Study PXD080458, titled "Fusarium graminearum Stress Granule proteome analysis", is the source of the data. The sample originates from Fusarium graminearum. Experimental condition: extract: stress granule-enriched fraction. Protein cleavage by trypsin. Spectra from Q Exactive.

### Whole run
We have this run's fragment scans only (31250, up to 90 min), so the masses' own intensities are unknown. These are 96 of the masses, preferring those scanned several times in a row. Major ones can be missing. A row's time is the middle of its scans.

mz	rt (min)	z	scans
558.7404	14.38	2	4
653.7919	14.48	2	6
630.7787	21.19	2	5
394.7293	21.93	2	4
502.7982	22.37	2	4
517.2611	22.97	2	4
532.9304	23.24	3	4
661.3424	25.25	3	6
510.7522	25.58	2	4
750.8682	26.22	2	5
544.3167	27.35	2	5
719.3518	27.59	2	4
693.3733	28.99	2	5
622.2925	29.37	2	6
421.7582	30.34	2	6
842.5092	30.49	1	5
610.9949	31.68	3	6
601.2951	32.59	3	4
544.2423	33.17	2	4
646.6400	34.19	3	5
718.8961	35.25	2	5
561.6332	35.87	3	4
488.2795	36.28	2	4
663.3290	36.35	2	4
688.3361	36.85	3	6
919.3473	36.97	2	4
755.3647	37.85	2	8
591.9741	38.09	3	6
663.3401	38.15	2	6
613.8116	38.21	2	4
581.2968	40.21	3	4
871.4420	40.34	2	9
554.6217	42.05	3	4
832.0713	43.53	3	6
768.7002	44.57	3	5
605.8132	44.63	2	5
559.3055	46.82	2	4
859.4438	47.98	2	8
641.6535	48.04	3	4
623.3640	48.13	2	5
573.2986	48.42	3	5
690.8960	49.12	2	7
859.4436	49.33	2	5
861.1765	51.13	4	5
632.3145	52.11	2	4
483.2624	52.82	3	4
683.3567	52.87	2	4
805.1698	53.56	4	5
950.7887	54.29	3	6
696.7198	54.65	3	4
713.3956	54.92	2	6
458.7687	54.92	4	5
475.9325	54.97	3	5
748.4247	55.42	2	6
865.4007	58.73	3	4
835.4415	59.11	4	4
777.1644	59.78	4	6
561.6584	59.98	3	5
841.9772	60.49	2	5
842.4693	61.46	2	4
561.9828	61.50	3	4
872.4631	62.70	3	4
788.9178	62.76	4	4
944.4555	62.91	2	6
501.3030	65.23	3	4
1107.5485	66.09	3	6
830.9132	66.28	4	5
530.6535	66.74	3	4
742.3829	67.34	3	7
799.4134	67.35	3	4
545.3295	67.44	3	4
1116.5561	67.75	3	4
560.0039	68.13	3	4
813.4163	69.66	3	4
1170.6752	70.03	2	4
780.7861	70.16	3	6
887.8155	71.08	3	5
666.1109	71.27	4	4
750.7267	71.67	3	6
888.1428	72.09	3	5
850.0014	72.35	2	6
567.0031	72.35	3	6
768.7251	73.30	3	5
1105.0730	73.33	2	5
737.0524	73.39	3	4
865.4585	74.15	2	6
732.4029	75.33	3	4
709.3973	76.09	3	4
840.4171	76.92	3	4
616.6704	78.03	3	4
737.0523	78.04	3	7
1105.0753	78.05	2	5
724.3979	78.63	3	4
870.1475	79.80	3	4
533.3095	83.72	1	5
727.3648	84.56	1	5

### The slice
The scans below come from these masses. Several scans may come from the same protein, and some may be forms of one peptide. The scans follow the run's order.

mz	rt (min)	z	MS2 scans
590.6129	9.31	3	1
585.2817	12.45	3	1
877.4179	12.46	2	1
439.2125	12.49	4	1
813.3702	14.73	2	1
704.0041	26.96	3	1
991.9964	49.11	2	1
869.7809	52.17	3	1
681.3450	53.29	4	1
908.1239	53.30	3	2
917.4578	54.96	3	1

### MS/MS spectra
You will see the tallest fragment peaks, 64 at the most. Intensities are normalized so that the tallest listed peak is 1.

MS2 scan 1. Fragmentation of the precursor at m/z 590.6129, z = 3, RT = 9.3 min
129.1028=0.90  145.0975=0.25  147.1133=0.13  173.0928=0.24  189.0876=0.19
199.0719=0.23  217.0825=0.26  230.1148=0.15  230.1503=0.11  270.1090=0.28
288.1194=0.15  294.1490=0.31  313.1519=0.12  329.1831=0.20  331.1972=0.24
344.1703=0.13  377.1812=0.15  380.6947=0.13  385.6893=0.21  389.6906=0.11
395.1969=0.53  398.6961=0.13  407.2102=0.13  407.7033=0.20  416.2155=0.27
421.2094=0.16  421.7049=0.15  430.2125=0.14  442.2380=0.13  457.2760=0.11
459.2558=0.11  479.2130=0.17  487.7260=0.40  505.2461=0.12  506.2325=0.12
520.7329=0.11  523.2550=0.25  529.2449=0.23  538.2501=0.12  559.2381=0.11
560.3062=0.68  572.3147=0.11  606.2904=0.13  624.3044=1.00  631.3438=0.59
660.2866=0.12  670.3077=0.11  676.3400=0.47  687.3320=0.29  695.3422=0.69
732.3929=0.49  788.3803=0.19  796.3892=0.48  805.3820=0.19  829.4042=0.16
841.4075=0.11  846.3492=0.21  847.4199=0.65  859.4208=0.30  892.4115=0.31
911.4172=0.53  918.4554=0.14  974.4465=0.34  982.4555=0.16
Putative IDs:
  KAEKDDTADTATQTM(ox)K [almost certain]
From: Eukaryotic translation initiation factor 3 subunit G (TIF35, A0A2H3HAH5, Gibberella zeae)
What each peak is:
ion	m/z
y5	624.3044
y1-H2O	129.1028
y6	695.3422
y5-CH4SO	560.3062
y8-CH4SO	847.4199
y6-CH4SO	631.3438
y8	911.4172
y3	395.1969
y7-CH4SO	732.3929
y7	796.3892
b9(2+)	487.7260
b9	974.4465
y2	294.1490
b8	859.4208
b6	687.3320
int. DTA-H2O	270.1090
int. DT	217.0825
y4	523.2550
int. TA-CO	145.0975
y3-CH4SO	331.1972
int. TA	173.0928
int. DT-H2O	199.0719
b10-H2O(2+)	529.2449
b7-H2O(2+)	385.6893
b3	329.1831
b7	788.3803
int. DT-CO	189.0876
b9-NH3(2+)	479.2130
b8-H2O(2+)	421.2094
y9	982.4555
int. DTA	288.1194
int. TQ	230.1148
y9-CH4SO	918.4554
b8(2+)	430.2125
y7(2+)	398.6961
b6(2+)	344.1703
y1	147.1133
y5-H2O	606.2904
y4-NH3	506.2325
y4-H2O	505.2461
b10(2+)	538.2501
y4-CH4SO	459.2558
b6-NH3	670.3077
y2-CH4SO	230.1503
y7-H2O(2+)	389.6906
b8-H2O	841.4075
b4	457.2760

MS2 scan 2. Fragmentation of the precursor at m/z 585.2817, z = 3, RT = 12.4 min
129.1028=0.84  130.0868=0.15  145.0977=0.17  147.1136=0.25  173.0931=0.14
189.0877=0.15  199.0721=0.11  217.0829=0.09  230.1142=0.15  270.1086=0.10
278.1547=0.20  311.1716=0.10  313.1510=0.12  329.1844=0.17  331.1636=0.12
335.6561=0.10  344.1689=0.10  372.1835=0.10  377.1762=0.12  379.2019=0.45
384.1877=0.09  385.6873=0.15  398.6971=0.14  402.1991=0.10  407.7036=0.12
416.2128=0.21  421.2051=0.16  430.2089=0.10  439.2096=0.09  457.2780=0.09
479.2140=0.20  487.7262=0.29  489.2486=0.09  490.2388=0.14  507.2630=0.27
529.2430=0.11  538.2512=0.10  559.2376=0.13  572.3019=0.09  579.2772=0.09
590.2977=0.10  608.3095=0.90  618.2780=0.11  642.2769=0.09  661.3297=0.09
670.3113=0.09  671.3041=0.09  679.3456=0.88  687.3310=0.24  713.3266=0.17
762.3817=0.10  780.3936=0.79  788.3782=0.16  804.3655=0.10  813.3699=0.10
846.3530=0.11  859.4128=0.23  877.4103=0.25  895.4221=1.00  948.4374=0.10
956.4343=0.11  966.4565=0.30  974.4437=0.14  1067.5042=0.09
Against scan 1, the neutral mass is about 15.99 Da lighter. Shared peaks include scan 1's b6(2+), b7, b8, b8(2+), b9, b9(2+), b10(2+) and y1. Moved by the same mass: that scan's y2 to 278.1547, y3 to 379.2019, y4 to 507.2630, y5 to 608.3095, y6 to 679.3456.
Putative IDs:
  KAEKDDTADTATQTMK [almost certain]
From: Eukaryotic translation initiation factor 3 subunit G (TIF35, A0A2H3HAH5, Gibberella zeae)
What each peak is:
ion	m/z
y8	895.4221
y5	608.3095
y6	679.3456
y1-H2O	129.1028
y7	780.3936
y3	379.2019
y9	966.4565
b9(2+)	487.7262
y4	507.2630
y1	147.1136
y8-H2O	877.4103
b6	687.3310
b8	859.4128
y2	278.1547
b9-NH3(2+)	479.2140
int. TA-CO	145.0977
b3	329.1844
y13(2+)	713.3266
b8-H2O(2+)	421.2051
b7	788.3782
y1-NH3	130.0868
b7-H2O(2+)	385.6873
int. DT-CO	189.0877
int. TQ	230.1142
y4-NH3	490.2388
int. TA	173.0931
b9	974.4437
int. TQT-H2O	313.1510
int. TQT	331.1636
b10-H2O(2+)	529.2430
b9-H2O	956.4343
int. DT-H2O	199.0721
b6-NH3(2+)	335.6561
b8(2+)	430.2089
int. TATQ	402.1991
y15(2+)	813.3699
y5-H2O	590.2977
y7-H2O	762.3817
b6(2+)	344.1689
b3-H2O	311.1716
b10(2+)	538.2512
y9-H2O	948.4374
b15(2+)	804.3655
y10	1067.5042
p-H2O(3+)	579.2772
int. DT	217.0829
y4-H2O	489.2486
y8-H2O(2+)	439.2096
b6-NH3	670.3113
b4	457.2780
y6-H2O	661.3297
b5	572.3019

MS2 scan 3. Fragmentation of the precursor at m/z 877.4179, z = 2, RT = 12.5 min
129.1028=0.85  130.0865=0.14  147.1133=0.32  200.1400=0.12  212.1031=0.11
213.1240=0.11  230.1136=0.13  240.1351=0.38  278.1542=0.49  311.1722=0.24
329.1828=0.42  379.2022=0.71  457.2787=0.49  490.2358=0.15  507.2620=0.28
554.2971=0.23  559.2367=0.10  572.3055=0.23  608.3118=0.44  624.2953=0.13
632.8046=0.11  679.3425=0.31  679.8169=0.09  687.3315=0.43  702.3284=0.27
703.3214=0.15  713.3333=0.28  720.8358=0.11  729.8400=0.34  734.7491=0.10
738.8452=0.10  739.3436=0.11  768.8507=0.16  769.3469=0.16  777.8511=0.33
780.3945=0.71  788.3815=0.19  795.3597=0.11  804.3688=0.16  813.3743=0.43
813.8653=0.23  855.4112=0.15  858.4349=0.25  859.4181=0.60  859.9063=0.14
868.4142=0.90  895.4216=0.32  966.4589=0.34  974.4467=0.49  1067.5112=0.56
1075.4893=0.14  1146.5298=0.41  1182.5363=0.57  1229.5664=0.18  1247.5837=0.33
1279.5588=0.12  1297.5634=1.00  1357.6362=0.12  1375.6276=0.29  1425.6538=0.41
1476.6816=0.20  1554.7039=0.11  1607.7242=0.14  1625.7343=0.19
The same neutral mass as scan 2, at another charge and at about the same time. Recurring here: scan 2's y5, y6, y7, y8, y9, y10, y13(2+) and y15(2+).
Putative IDs:
  KAEKDDTADTATQTMK [almost certain]
From: Eukaryotic translation initiation factor 3 subunit G (TIF35, A0A2H3HAH5, Gibberella zeae)
What each peak is:
ion	m/z
y12	1297.5634
p-H2O(2+)	868.4142
y1-H2O	129.1028
y3	379.2022
y7	780.3945
b8	859.4181
y11	1182.5363
y10	1067.5112
b9	974.4467
y2	278.1542
b4	457.2787
y5	608.3118
y15(2+)	813.3743
b6	687.3315
b3	329.1828
y13	1425.6538
b11	1146.5298
y9	966.4589
b14-H2O(2+)	729.8400
b12	1247.5837
y14(2+)	777.8511
y8	895.4216
y1	147.1133
y6	679.3425
b13	1375.6276
y13(2+)	713.3333
y4	507.2620
b3-H2O	311.1722
b5-H2O	554.2971
b5	572.3055
b14	1476.6816
y15	1625.7343
b7	788.3815
b12-H2O	1229.5664
y14-NH3(2+)	769.3469
b15(2+)	804.3688
y14-H2O(2+)	768.8507
y4-NH3	490.2358
b15	1607.7242
b10	1075.4893
y1-NH3	130.0865
int. TQ	230.1136
b12(2+)	624.2953
b13-H2O	1357.6362
y12-H2O	1279.5588
b2	200.1400
int. TQ-H2O	212.1031
b14(2+)+i	739.3436
b15-H2O(2+)	795.3597
y14	1554.7039
b14(2+)	738.8452
b13-NH3(2+)	679.8169

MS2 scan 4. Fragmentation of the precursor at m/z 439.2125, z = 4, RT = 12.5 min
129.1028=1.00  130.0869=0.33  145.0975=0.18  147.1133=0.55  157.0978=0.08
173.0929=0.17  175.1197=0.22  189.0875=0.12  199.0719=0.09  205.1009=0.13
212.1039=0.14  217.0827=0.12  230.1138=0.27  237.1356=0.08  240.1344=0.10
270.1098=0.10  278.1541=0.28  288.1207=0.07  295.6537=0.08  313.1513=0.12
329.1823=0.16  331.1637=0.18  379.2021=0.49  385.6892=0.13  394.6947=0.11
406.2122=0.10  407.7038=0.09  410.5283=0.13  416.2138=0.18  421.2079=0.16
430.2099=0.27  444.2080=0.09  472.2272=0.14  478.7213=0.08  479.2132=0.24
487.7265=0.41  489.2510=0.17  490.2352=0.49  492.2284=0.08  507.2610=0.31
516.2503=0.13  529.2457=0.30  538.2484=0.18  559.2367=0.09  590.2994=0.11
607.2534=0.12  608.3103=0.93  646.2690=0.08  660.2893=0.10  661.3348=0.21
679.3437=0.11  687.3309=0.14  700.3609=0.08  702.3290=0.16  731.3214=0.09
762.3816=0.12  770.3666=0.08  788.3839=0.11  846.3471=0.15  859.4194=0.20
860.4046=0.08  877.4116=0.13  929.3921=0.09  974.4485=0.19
The same neutral mass as scan 3, at another charge and at about the same time. The peaks in common include scan 3's b8, b9, y1, y2, y3, y4, y5 and y6.
Putative IDs:
  KAEKDDTADTATQTMK [almost certain]
From: Eukaryotic translation initiation factor 3 subunit G (TIF35, A0A2H3HAH5, Gibberella zeae)
What each peak is:
ion	m/z
y1-H2O	129.1028
y5	608.3103
y1	147.1133
y4-NH3	490.2352
y3	379.2021
b9(2+)	487.7265
y1-NH3	130.0869
y4	507.2610
b10-H2O(2+)	529.2457
y2	278.1541
int. TQ	230.1138
b8(2+)	430.2099
b9-NH3(2+)	479.2132
y6-H2O	661.3348
b8	859.4194
b9	974.4485
int. TA-CO	145.0975
b10(2+)	538.2484
int. TQT	331.1637
y4-H2O	489.2510
int. TA	173.0929
b3	329.1823
b8-H2O(2+)	421.2079
b6	687.3309
int. TQ-H2O	212.1039
b7-H2O(2+)	385.6892
y8-H2O	877.4116
y7-H2O	762.3816
int. TQT-H2O	313.1513
int. DT-CO	189.0875
int. DT	217.0827
b7(2+)	394.6947
y5-H2O	590.2994
y6	679.3437
b7	788.3839
int. DTA-H2O	270.1098
int. AEKD	444.2080
int. DT-H2O	199.0719
y5-H2O(2+)	295.6537
b9-H2O(2+)	478.7213
b7-H2O	770.3666
int. DTA	288.1207

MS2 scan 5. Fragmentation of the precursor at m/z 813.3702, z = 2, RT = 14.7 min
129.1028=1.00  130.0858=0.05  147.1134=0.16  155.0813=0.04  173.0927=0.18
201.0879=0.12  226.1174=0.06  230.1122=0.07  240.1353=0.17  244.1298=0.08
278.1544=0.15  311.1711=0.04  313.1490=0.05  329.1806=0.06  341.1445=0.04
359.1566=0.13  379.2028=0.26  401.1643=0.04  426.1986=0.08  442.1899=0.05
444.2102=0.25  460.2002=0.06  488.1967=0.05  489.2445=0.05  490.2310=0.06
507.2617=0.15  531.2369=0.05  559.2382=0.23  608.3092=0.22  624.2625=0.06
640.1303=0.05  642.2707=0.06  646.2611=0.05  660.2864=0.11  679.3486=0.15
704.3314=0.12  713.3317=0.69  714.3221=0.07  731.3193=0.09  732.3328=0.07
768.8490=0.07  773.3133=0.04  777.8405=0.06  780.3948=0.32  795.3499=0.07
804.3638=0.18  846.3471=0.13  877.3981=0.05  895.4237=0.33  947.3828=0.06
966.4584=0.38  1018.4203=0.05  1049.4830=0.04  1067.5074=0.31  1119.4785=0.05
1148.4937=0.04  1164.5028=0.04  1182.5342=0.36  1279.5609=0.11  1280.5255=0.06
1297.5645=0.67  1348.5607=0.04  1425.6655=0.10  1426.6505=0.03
Compared with scan 4, the neutral mass is about 128.10 Da lighter. Shared peaks include scan 4's y1, y2, y3, y4, y5 and y6. Moved by the same mass: that scan's b3 to 201.0879 (b2 here), b6 to 559.2382 (b5 here), b7 to 660.2864 (b6 here), b8 to 731.3193 (b7 here), b9 to 846.3471 (b8 here).
Putative IDs:
  AEKDDTADTATQTMK [almost certain]
From: Eukaryotic translation initiation factor 3 subunit G (TIF35, A0A2H3HAH5, Gibberella zeae)
What each peak is:
ion	m/z
y1-H2O	129.1028
y13(2+)	713.3317
y12	1297.5645
y9	966.4584
y11	1182.5342
y8	895.4237
y7	780.3948
y10	1067.5074
y3	379.2028
b4	444.2102
b5	559.2382
y5	608.3092
a2	173.0927
p-H2O(2+)	804.3638
y1	147.1134
y2	278.1544
y6	679.3486
y4	507.2617
int. KDD	359.1566
b8	846.3471
y13-H2O(2+)	704.3314
b2	201.0879
y12-H2O	1279.5609
b6	660.2864
y13	1425.6655
b7	731.3193
int. KD	244.1298
b4-H2O	426.1986
y14-H2O(2+)	768.8490
int. TQ	230.1122
b6-H2O	642.2707
b3	329.1806
y12-NH3	1280.5255
y4-NH3	490.2310
y4-H2O	489.2445
y1-NH3	130.0858
b11	1119.4785
int. EKDD	488.1967
b3-H2O	311.1711

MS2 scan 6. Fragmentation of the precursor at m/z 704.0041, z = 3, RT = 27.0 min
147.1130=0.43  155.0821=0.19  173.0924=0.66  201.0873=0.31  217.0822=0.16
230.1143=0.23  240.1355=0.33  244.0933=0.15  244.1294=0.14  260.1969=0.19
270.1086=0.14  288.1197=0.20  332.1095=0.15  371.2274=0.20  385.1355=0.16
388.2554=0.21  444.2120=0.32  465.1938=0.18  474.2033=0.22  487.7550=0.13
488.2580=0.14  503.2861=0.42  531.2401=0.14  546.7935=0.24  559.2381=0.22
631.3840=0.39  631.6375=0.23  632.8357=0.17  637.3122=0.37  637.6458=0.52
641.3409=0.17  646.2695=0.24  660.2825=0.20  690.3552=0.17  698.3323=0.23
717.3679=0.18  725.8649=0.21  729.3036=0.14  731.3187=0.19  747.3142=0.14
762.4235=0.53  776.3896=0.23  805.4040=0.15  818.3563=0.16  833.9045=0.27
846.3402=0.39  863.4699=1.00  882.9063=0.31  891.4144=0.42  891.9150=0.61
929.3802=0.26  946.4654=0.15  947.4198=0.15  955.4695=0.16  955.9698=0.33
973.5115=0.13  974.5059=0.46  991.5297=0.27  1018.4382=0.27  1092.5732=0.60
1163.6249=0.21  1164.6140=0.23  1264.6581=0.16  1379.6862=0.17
Compared with scan 5, the neutral mass is about 484.26 Da heavier. Recurring here: that scan's b2, b4, b5, b6, b7, b8 and y1. Shifted by that mass: that scan's y2 to 762.4235 (y6 here), y3 to 863.4699 (y7 here), y4 to 991.5297 (y8 here), y5 to 1092.5732 (y9 here), y6 to 1163.6249 (y10 here).
Putative IDs:
  AEKDDTADTATQTMKDQLK [almost certain]
From: Eukaryotic translation initiation factor 3 subunit G (TIF35, A0A2H3HAH5, Gibberella zeae)
What each peak is:
ion	m/z
y7	863.4699
a2	173.0924
y16(2+)+i	891.9150
y9	1092.5732
y6	762.4235
y17(3+)+i	637.6458
y8-NH3	974.5059
y1	147.1130
y16(2+)	891.4144
y4	503.2861
b8	846.3402
y5	631.3840
y17(3+)	637.3122
y17(2+)+i	955.9698
b4	444.2120
b2	201.0873
y16-NH3(2+)	882.9063
y8	991.5297
y15(2+)	833.9045
b10	1018.4382
b9-H2O	929.3802
y9(2+)	546.7935
p-NH3(3+)	698.3323
int. TQ	230.1143
y14(2+)	776.3896
b5	559.2381
b9(2+)	474.2033
y13(2+)	725.8649
y3	388.2554
y10	1163.6249
int. DTA	288.1197
y3-NH3	371.2274
b6	660.2825
y2	260.1969
b7	731.3187
b9-H2O(2+)	465.1938
y11(2+)	632.8357
y12(2+)	690.3552
y12	1379.6862
int. DT	217.0822
y11	1264.6581
a8	818.3563
y17(2+)	955.4695
y17-H2O(2+)	946.4654
int. DDT	332.1095
int. DQ	244.0933
a5	531.2401
int. KD	244.1294
y8-NH3(2+)+i	488.2580
int. DTA-H2O	270.1086
y8-H2O	973.5115
y8-NH3(2+)	487.7550

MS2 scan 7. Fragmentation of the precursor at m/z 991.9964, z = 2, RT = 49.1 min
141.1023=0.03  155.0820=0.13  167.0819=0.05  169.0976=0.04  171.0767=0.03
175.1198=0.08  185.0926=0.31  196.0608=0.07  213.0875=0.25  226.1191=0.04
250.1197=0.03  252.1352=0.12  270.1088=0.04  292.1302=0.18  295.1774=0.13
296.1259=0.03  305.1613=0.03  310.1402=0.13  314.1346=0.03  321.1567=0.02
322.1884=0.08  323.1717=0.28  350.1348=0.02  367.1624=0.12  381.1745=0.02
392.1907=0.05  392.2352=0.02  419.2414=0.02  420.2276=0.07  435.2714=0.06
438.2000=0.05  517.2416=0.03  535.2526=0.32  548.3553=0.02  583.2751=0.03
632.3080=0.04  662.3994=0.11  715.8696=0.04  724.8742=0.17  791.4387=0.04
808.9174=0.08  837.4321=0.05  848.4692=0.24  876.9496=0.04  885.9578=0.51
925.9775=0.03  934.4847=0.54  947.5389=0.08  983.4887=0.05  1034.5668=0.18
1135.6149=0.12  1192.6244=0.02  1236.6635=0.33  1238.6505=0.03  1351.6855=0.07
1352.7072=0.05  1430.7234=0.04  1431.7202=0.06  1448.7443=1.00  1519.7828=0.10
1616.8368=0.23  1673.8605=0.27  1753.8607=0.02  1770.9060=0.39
Putative IDs:
  DPPGPAPDTTSVGENIIFR [almost certain]
From: Eukaryotic translation initiation factor 3 subunit G (TIF35, A0A2H3HAH5, Gibberella zeae)
What each peak is:
ion	m/z
y13	1448.7443
y18(2+)	934.4847
y17(2+)	885.9578
y17	1770.9060
y11	1236.6635
b6	535.2526
a2	185.0926
int. PGPA	323.1717
y16	1673.8605
b2	213.0875
y7	848.4692
y15	1616.8368
y9	1034.5668
b3-H2O	292.1302
y13(2+)	724.8742
int. PG	155.0820
b3	310.1402
int. PPG	252.1352
y10	1135.6149
b4	367.1624
y5	662.3994
y14	1519.7828
y15(2+)	808.9174
y2	322.1884
y8	947.5389
y1	175.1198
y12	1351.6855
int. PPGPA	420.2276
y13-NH3	1431.7202
y3	435.2714
y16(2+)	837.4321
p-NH3(2+)	983.4887
y13-H2O	1430.7234
int. GPA	226.1191
y6	791.4387
y13-H2O(2+)	715.8696
int. PA	169.0976
y17-H2O(2+)	876.9496
b7	632.3080
int. PAPDTT	583.2751
int. PA-CO	141.1023
y2-NH3	305.1613
b6-H2O	517.2416
y18-NH3(2+)	925.9775
int. PDT-H2O	296.1259
int. PDT	314.1346
y4	548.3553

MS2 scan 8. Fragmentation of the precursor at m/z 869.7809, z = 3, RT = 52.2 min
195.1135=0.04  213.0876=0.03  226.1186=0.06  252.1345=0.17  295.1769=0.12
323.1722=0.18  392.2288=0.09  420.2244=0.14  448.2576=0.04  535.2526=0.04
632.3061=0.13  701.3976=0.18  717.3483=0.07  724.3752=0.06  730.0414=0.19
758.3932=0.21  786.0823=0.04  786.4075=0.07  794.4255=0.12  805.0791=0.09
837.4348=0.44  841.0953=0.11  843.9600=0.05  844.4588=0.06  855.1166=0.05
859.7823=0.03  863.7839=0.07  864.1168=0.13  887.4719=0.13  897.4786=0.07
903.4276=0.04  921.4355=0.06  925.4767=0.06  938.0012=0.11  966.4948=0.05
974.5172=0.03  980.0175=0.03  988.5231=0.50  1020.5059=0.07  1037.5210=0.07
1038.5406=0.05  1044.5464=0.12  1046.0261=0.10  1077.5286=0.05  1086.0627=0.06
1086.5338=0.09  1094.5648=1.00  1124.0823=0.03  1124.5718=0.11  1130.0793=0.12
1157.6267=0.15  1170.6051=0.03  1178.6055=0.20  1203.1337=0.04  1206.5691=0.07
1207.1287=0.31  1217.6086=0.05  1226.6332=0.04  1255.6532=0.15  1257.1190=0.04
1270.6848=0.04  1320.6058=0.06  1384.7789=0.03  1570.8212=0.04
Putative IDs:
  PPGPAPDTTSVGENIIFRPSVNWR [almost certain]
From: Eukaryotic translation initiation factor 3 subunit G (TIF35, A0A2H3HAH5, Gibberella zeae)
What each peak is:
ion	m/z
y19(2+)	1094.5648
y17(2+)	988.5231
y23(3+)	837.4348
y22(2+)	1207.1287
y6	758.3932
y21(2+)	1178.6055
int. PGPA	323.1722
y11(2+)	701.3976
b3	252.1345
y9-NH3	1157.6267
y23(2+)	1255.6532
b5	420.2244
b7	632.3061
y15(2+)	887.4719
p-NH3(3+)	864.1168
y20(2+)	1130.0793
y13(2+)	794.4255
y8-NH3	1044.5464
y16(2+)	938.0012
y18(2+)	1046.0261
a5	392.2288
y22(3+)	805.0791
y18-NH3(2+)	1037.5210
b11	1020.5059
p-H2O(3+)	863.7839
y7-NH3	897.4786
b13	1206.5691
b18(2+)	925.4767
y19-NH3(2+)	1086.0627
int. GPA	226.1186
b10	921.4355
y14(2+)+i	844.4588
b14	1320.6058
y14(2+)	843.9600
b12	1077.5286
y13-NH3	1570.8212
b10-H2O	903.4276
b2	195.1135
int. PGPAPD	535.2526
b22(2+)	1124.0823
y17-NH3(2+)	980.0175
int. PD	213.0876

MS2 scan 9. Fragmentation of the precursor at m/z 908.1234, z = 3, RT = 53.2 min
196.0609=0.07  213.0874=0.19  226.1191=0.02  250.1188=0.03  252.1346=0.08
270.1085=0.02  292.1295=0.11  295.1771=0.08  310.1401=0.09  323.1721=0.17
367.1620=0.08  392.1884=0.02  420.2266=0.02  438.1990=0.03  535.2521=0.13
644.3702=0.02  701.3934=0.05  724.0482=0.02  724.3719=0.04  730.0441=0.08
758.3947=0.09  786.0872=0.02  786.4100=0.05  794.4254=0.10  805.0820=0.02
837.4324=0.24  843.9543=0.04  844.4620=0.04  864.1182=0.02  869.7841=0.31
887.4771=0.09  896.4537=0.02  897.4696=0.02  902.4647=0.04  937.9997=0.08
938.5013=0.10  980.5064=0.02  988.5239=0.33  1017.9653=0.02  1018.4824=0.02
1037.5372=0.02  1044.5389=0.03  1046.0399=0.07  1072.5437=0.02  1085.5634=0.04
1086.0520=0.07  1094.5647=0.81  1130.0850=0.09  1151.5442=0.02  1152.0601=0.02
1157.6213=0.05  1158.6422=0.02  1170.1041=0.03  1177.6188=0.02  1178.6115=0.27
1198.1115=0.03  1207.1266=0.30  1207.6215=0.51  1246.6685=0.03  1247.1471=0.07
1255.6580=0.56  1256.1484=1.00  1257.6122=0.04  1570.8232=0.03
Against scan 8, this peptide measures about 115.03 Da heavier. The peaks in common include that scan's y18(2+), y19(2+), y20(2+), y21(2+), y22(2+), y22(3+), y23(2+) and y23(3+). Moved by the same mass: scan 8's b2 to 310.1401 (b3 here), b3 to 367.1620 (b4 here), b5 to 535.2521 (b6 here).
Putative IDs:
  DPPGPAPDTTSVGENIIFRPSVNWR [almost certain]
From: Eukaryotic translation initiation factor 3 subunit G (TIF35, A0A2H3HAH5, Gibberella zeae)
What each peak is:
ion	m/z
y19(2+)	1094.5647
y23(2+)	1255.6580
y22(2+)+i	1207.6215
y17(2+)	988.5239
y24(3+)	869.7841
y22(2+)	1207.1266
y21(2+)	1178.6115
y23(3+)	837.4324
b2	213.0874
int. PGPA	323.1721
b6	535.2521
b3-H2O	292.1295
y16(2+)+i	938.5013
y13(2+)	794.4254
y20(2+)	1130.0850
b3	310.1401
y15(2+)	887.4771
y6	758.3947
b4	367.1620
int. PPG	252.1346
y16(2+)	937.9997
y18(2+)	1046.0399
y19-NH3(2+)	1086.0520
y11(2+)	701.3934
y9-NH3	1157.6213
y14(2+)+i	844.4620
y14(2+)	843.9543
y19-H2O(2+)	1085.5634
y8-NH3	1044.5389
y22-H2O(2+)	1198.1115
y13-NH3	1570.8232
y21-NH3(2+)	1170.1041
y7-NH3	897.4696
int. GPA	226.1191
int. PPGPA	420.2266
y10(2+)	644.3702
y22(3+)	805.0820

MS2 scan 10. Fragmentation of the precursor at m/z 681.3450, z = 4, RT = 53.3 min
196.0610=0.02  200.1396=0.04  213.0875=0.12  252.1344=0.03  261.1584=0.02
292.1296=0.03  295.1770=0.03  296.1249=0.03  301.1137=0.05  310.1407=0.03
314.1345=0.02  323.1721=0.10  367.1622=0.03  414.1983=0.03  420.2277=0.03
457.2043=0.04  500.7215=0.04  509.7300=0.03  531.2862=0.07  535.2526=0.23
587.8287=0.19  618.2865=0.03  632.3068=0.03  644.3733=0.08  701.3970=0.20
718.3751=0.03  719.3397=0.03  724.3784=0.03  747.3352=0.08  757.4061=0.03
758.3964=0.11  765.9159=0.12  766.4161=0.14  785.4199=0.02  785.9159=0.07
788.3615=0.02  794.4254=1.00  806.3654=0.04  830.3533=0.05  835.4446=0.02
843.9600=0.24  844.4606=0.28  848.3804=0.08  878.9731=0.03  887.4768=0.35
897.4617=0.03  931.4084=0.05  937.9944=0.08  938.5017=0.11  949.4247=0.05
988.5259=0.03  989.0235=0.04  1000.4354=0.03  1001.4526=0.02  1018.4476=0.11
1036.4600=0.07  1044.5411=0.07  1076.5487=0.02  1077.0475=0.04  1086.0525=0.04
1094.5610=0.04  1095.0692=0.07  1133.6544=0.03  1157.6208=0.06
Same neutral mass as scan 9, at another charge and at about the same time. Shared peaks include scan 9's y10(2+), y11(2+), y13(2+), y14(2+), y15(2+), y16(2+), y17(2+) and y19(2+).
Putative IDs:
  DPPGPAPDTTSVGENIIFRPSVNWR [almost certain]
From: Eukaryotic translation initiation factor 3 subunit G (TIF35, A0A2H3HAH5, Gibberella zeae)
What each peak is:
ion	m/z
y13(2+)	794.4254
y15(2+)	887.4768
y14(2+)+i	844.4606
y14(2+)	843.9600
b6	535.2526
y11(2+)	701.3970
y9(2+)	587.8287
y12(2+)+i	766.4161
b2	213.0875
y12(2+)	765.9159
y6	758.3964
y16(2+)+i	938.5017
b11-H2O	1018.4476
int. PGPA	323.1721
b9	848.3804
y10(2+)	644.3733
b8	747.3352
y16(2+)	937.9944
y13-NH3(2+)	785.9159
b11	1036.4600
y19(2+)+i	1095.0692
y8-NH3	1044.5411
y8(2+)	531.2862
y9-NH3	1157.6208
b10	949.4247
int. GEN	301.1137
y17(2+)+i	989.0235
y19(2+)	1094.5610
y19-NH3(2+)	1086.0525
b4	367.1622
int. GENI	414.1983
int. PDT-H2O	296.1249
b3	310.1407
b7	632.3068
int. PPG	252.1344
int. PPGPA	420.2277
a8	719.3397
b3-H2O	292.1296
y12-NH3(2+)	757.4061
y17(2+)	988.5259
y13-H2O(2+)	785.4199
y14-NH3(2+)	835.4446
int. IF	261.1584
int. PDT	314.1345

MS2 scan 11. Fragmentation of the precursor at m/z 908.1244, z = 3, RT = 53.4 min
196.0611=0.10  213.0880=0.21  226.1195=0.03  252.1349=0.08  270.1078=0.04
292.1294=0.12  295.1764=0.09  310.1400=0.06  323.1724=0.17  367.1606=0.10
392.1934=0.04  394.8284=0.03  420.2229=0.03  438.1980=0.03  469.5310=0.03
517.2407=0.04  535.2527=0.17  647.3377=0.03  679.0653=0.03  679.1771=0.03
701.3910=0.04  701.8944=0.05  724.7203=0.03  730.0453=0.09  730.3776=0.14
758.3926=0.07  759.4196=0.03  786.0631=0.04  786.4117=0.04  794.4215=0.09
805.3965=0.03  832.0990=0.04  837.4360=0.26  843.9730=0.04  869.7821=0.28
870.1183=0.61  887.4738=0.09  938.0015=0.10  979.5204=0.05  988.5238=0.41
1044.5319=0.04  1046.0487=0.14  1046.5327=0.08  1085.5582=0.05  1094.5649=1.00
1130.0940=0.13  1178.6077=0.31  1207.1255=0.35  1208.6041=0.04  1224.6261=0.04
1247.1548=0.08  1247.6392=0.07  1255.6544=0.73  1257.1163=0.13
Same neutral mass as scan 10, in a different charge state and at about the same time. Recurring here: scan 10's y6, y11(2+), y13(2+), y14(2+), y15(2+), y16(2+), y17(2+) and y19(2+).
Putative IDs:
  DPPGPAPDTTSVGENIIFRPSVNWR [almost certain]
From: Eukaryotic translation initiation factor 3 subunit G (TIF35, A0A2H3HAH5, Gibberella zeae)
What each peak is:
ion	m/z
y19(2+)	1094.5649
y23(2+)	1255.6544
y24(3+)+i	870.1183
y17(2+)	988.5238
y22(2+)	1207.1255
y21(2+)	1178.6077
y24(3+)	869.7821
y23(3+)	837.4360
b2	213.0880
b6	535.2527
int. PGPA	323.1724
y18(2+)	1046.0487
y20(2+)	1130.0940
b3-H2O	292.1294
y16(2+)	938.0015
b4	367.1606
y13(2+)	794.4215
y15(2+)	887.4738
int. PPG	252.1349
y6	758.3926
b3	310.1400
y11(2+)+i	701.8944
y19-H2O(2+)	1085.5582
y17-H2O(2+)	979.5204
y14(2+)	843.9730
b6-H2O	517.2407
y11(2+)	701.3910
y8-NH3	1044.5319
int. PPGPA	420.2229
int. GPA	226.1195

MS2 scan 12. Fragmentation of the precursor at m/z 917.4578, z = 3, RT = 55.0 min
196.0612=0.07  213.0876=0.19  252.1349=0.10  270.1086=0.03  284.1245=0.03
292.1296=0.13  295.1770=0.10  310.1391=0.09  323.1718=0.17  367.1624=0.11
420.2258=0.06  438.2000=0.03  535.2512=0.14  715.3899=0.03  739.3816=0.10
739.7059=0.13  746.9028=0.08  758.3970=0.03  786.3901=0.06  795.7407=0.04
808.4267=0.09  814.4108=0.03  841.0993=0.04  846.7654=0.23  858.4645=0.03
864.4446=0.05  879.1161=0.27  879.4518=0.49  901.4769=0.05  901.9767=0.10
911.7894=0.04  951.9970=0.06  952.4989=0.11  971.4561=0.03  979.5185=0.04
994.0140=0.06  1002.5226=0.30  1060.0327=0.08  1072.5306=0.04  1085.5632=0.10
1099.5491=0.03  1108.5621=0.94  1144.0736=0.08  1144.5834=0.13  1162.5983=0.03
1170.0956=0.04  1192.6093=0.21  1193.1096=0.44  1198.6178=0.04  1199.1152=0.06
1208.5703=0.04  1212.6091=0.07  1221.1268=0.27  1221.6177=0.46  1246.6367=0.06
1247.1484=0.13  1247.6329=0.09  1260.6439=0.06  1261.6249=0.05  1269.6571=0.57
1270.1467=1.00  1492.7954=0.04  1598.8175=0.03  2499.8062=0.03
Relative to scan 11, the neutral mass is about 28.00 Da heavier. The peaks in common include scan 11's b2, b3, b4 and b6. Moved by the same mass, divided by the ion's charge: scan 11's y6 to 786.3901, y11(2+) to 715.3899, y13(2+) to 808.4267, y15(2+) to 901.4769, y16(2+) to 951.9970.
Putative IDs:
  DPPGPAPDTTSVGENIIFRPS(fo)VNWR [more likely than not]
From: Eukaryotic translation initiation factor 3 subunit G (TIF35, A0A2H3HAH5, Gibberella zeae), if the peptide is right
What each peak is:
ion	m/z
y19(2+)	1108.5621
y23(2+)	1269.6571
y24(3+)+i	879.4518
y21(2+)+i	1193.1096
y17(2+)	1002.5226
y22(2+)	1221.1268
y24(3+)	879.1161
y23(3+)	846.7654
y21(2+)	1192.6093
b2	213.0876
int. PGPA	323.1718
b6	535.2512
b3-H2O	292.1296
y20(2+)+i	1144.5834
b4	367.1624
y16(2+)+i	952.4989
int. PPG	252.1349
y15(2+)+i	901.9767
b3	310.1391
y13(2+)	808.4267
y18(2+)	1060.0327
y20(2+)	1144.0736
y22-NH3(2+)	1212.6091
y6	786.3901
y17-NH3(2+)	994.0140
y23-H2O(2+)	1260.6439
int. PPGPA	420.2258
y16(2+)	951.9970
y15(2+)	901.4769
p-NH3(3+)	911.7894
y8-NH3	1072.5306
y11(2+)	715.3899
y13-NH3	1598.8175
y22(3+)	814.4108
int. APD	284.1245
y19-H2O(2+)	1099.5491

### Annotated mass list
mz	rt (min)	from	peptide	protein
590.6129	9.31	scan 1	KAEKDDTADTATQTM(ox)K	TIF35
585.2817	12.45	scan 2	KAEKDDTADTATQTMK	TIF35
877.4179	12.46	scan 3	KAEKDDTADTATQTMK	TIF35
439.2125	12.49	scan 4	KAEKDDTADTATQTMK	TIF35
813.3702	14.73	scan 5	AEKDDTADTATQTMK	TIF35
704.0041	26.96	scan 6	AEKDDTADTATQTMKDQLK	TIF35
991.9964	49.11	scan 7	DPPGPAPDTTSVGENIIFR	TIF35
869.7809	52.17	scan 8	PPGPAPDTTSVGENIIFRPSVNWR	TIF35
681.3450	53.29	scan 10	DPPGPAPDTTSVGENIIFRPSVNWR	TIF35
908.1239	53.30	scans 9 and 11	DPPGPAPDTTSVGENIIFRPSVNWR	TIF35
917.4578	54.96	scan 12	DPPGPAPDTTSVGENIIFRPS(fo)VNWR (uncertain)	TIF35, if the peptide is right

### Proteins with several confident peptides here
- Scans 1, 2, 3, 4, 5, 6, 7, 8, 9, 10 and 11: 6 peptides of Eukaryotic translation initiation factor 3 subunit G (TIF35, A0A2H3HAH5, Gibberella zeae). These scans cover residues 87-131 of its 293 residues. Scan 12 may belong here too.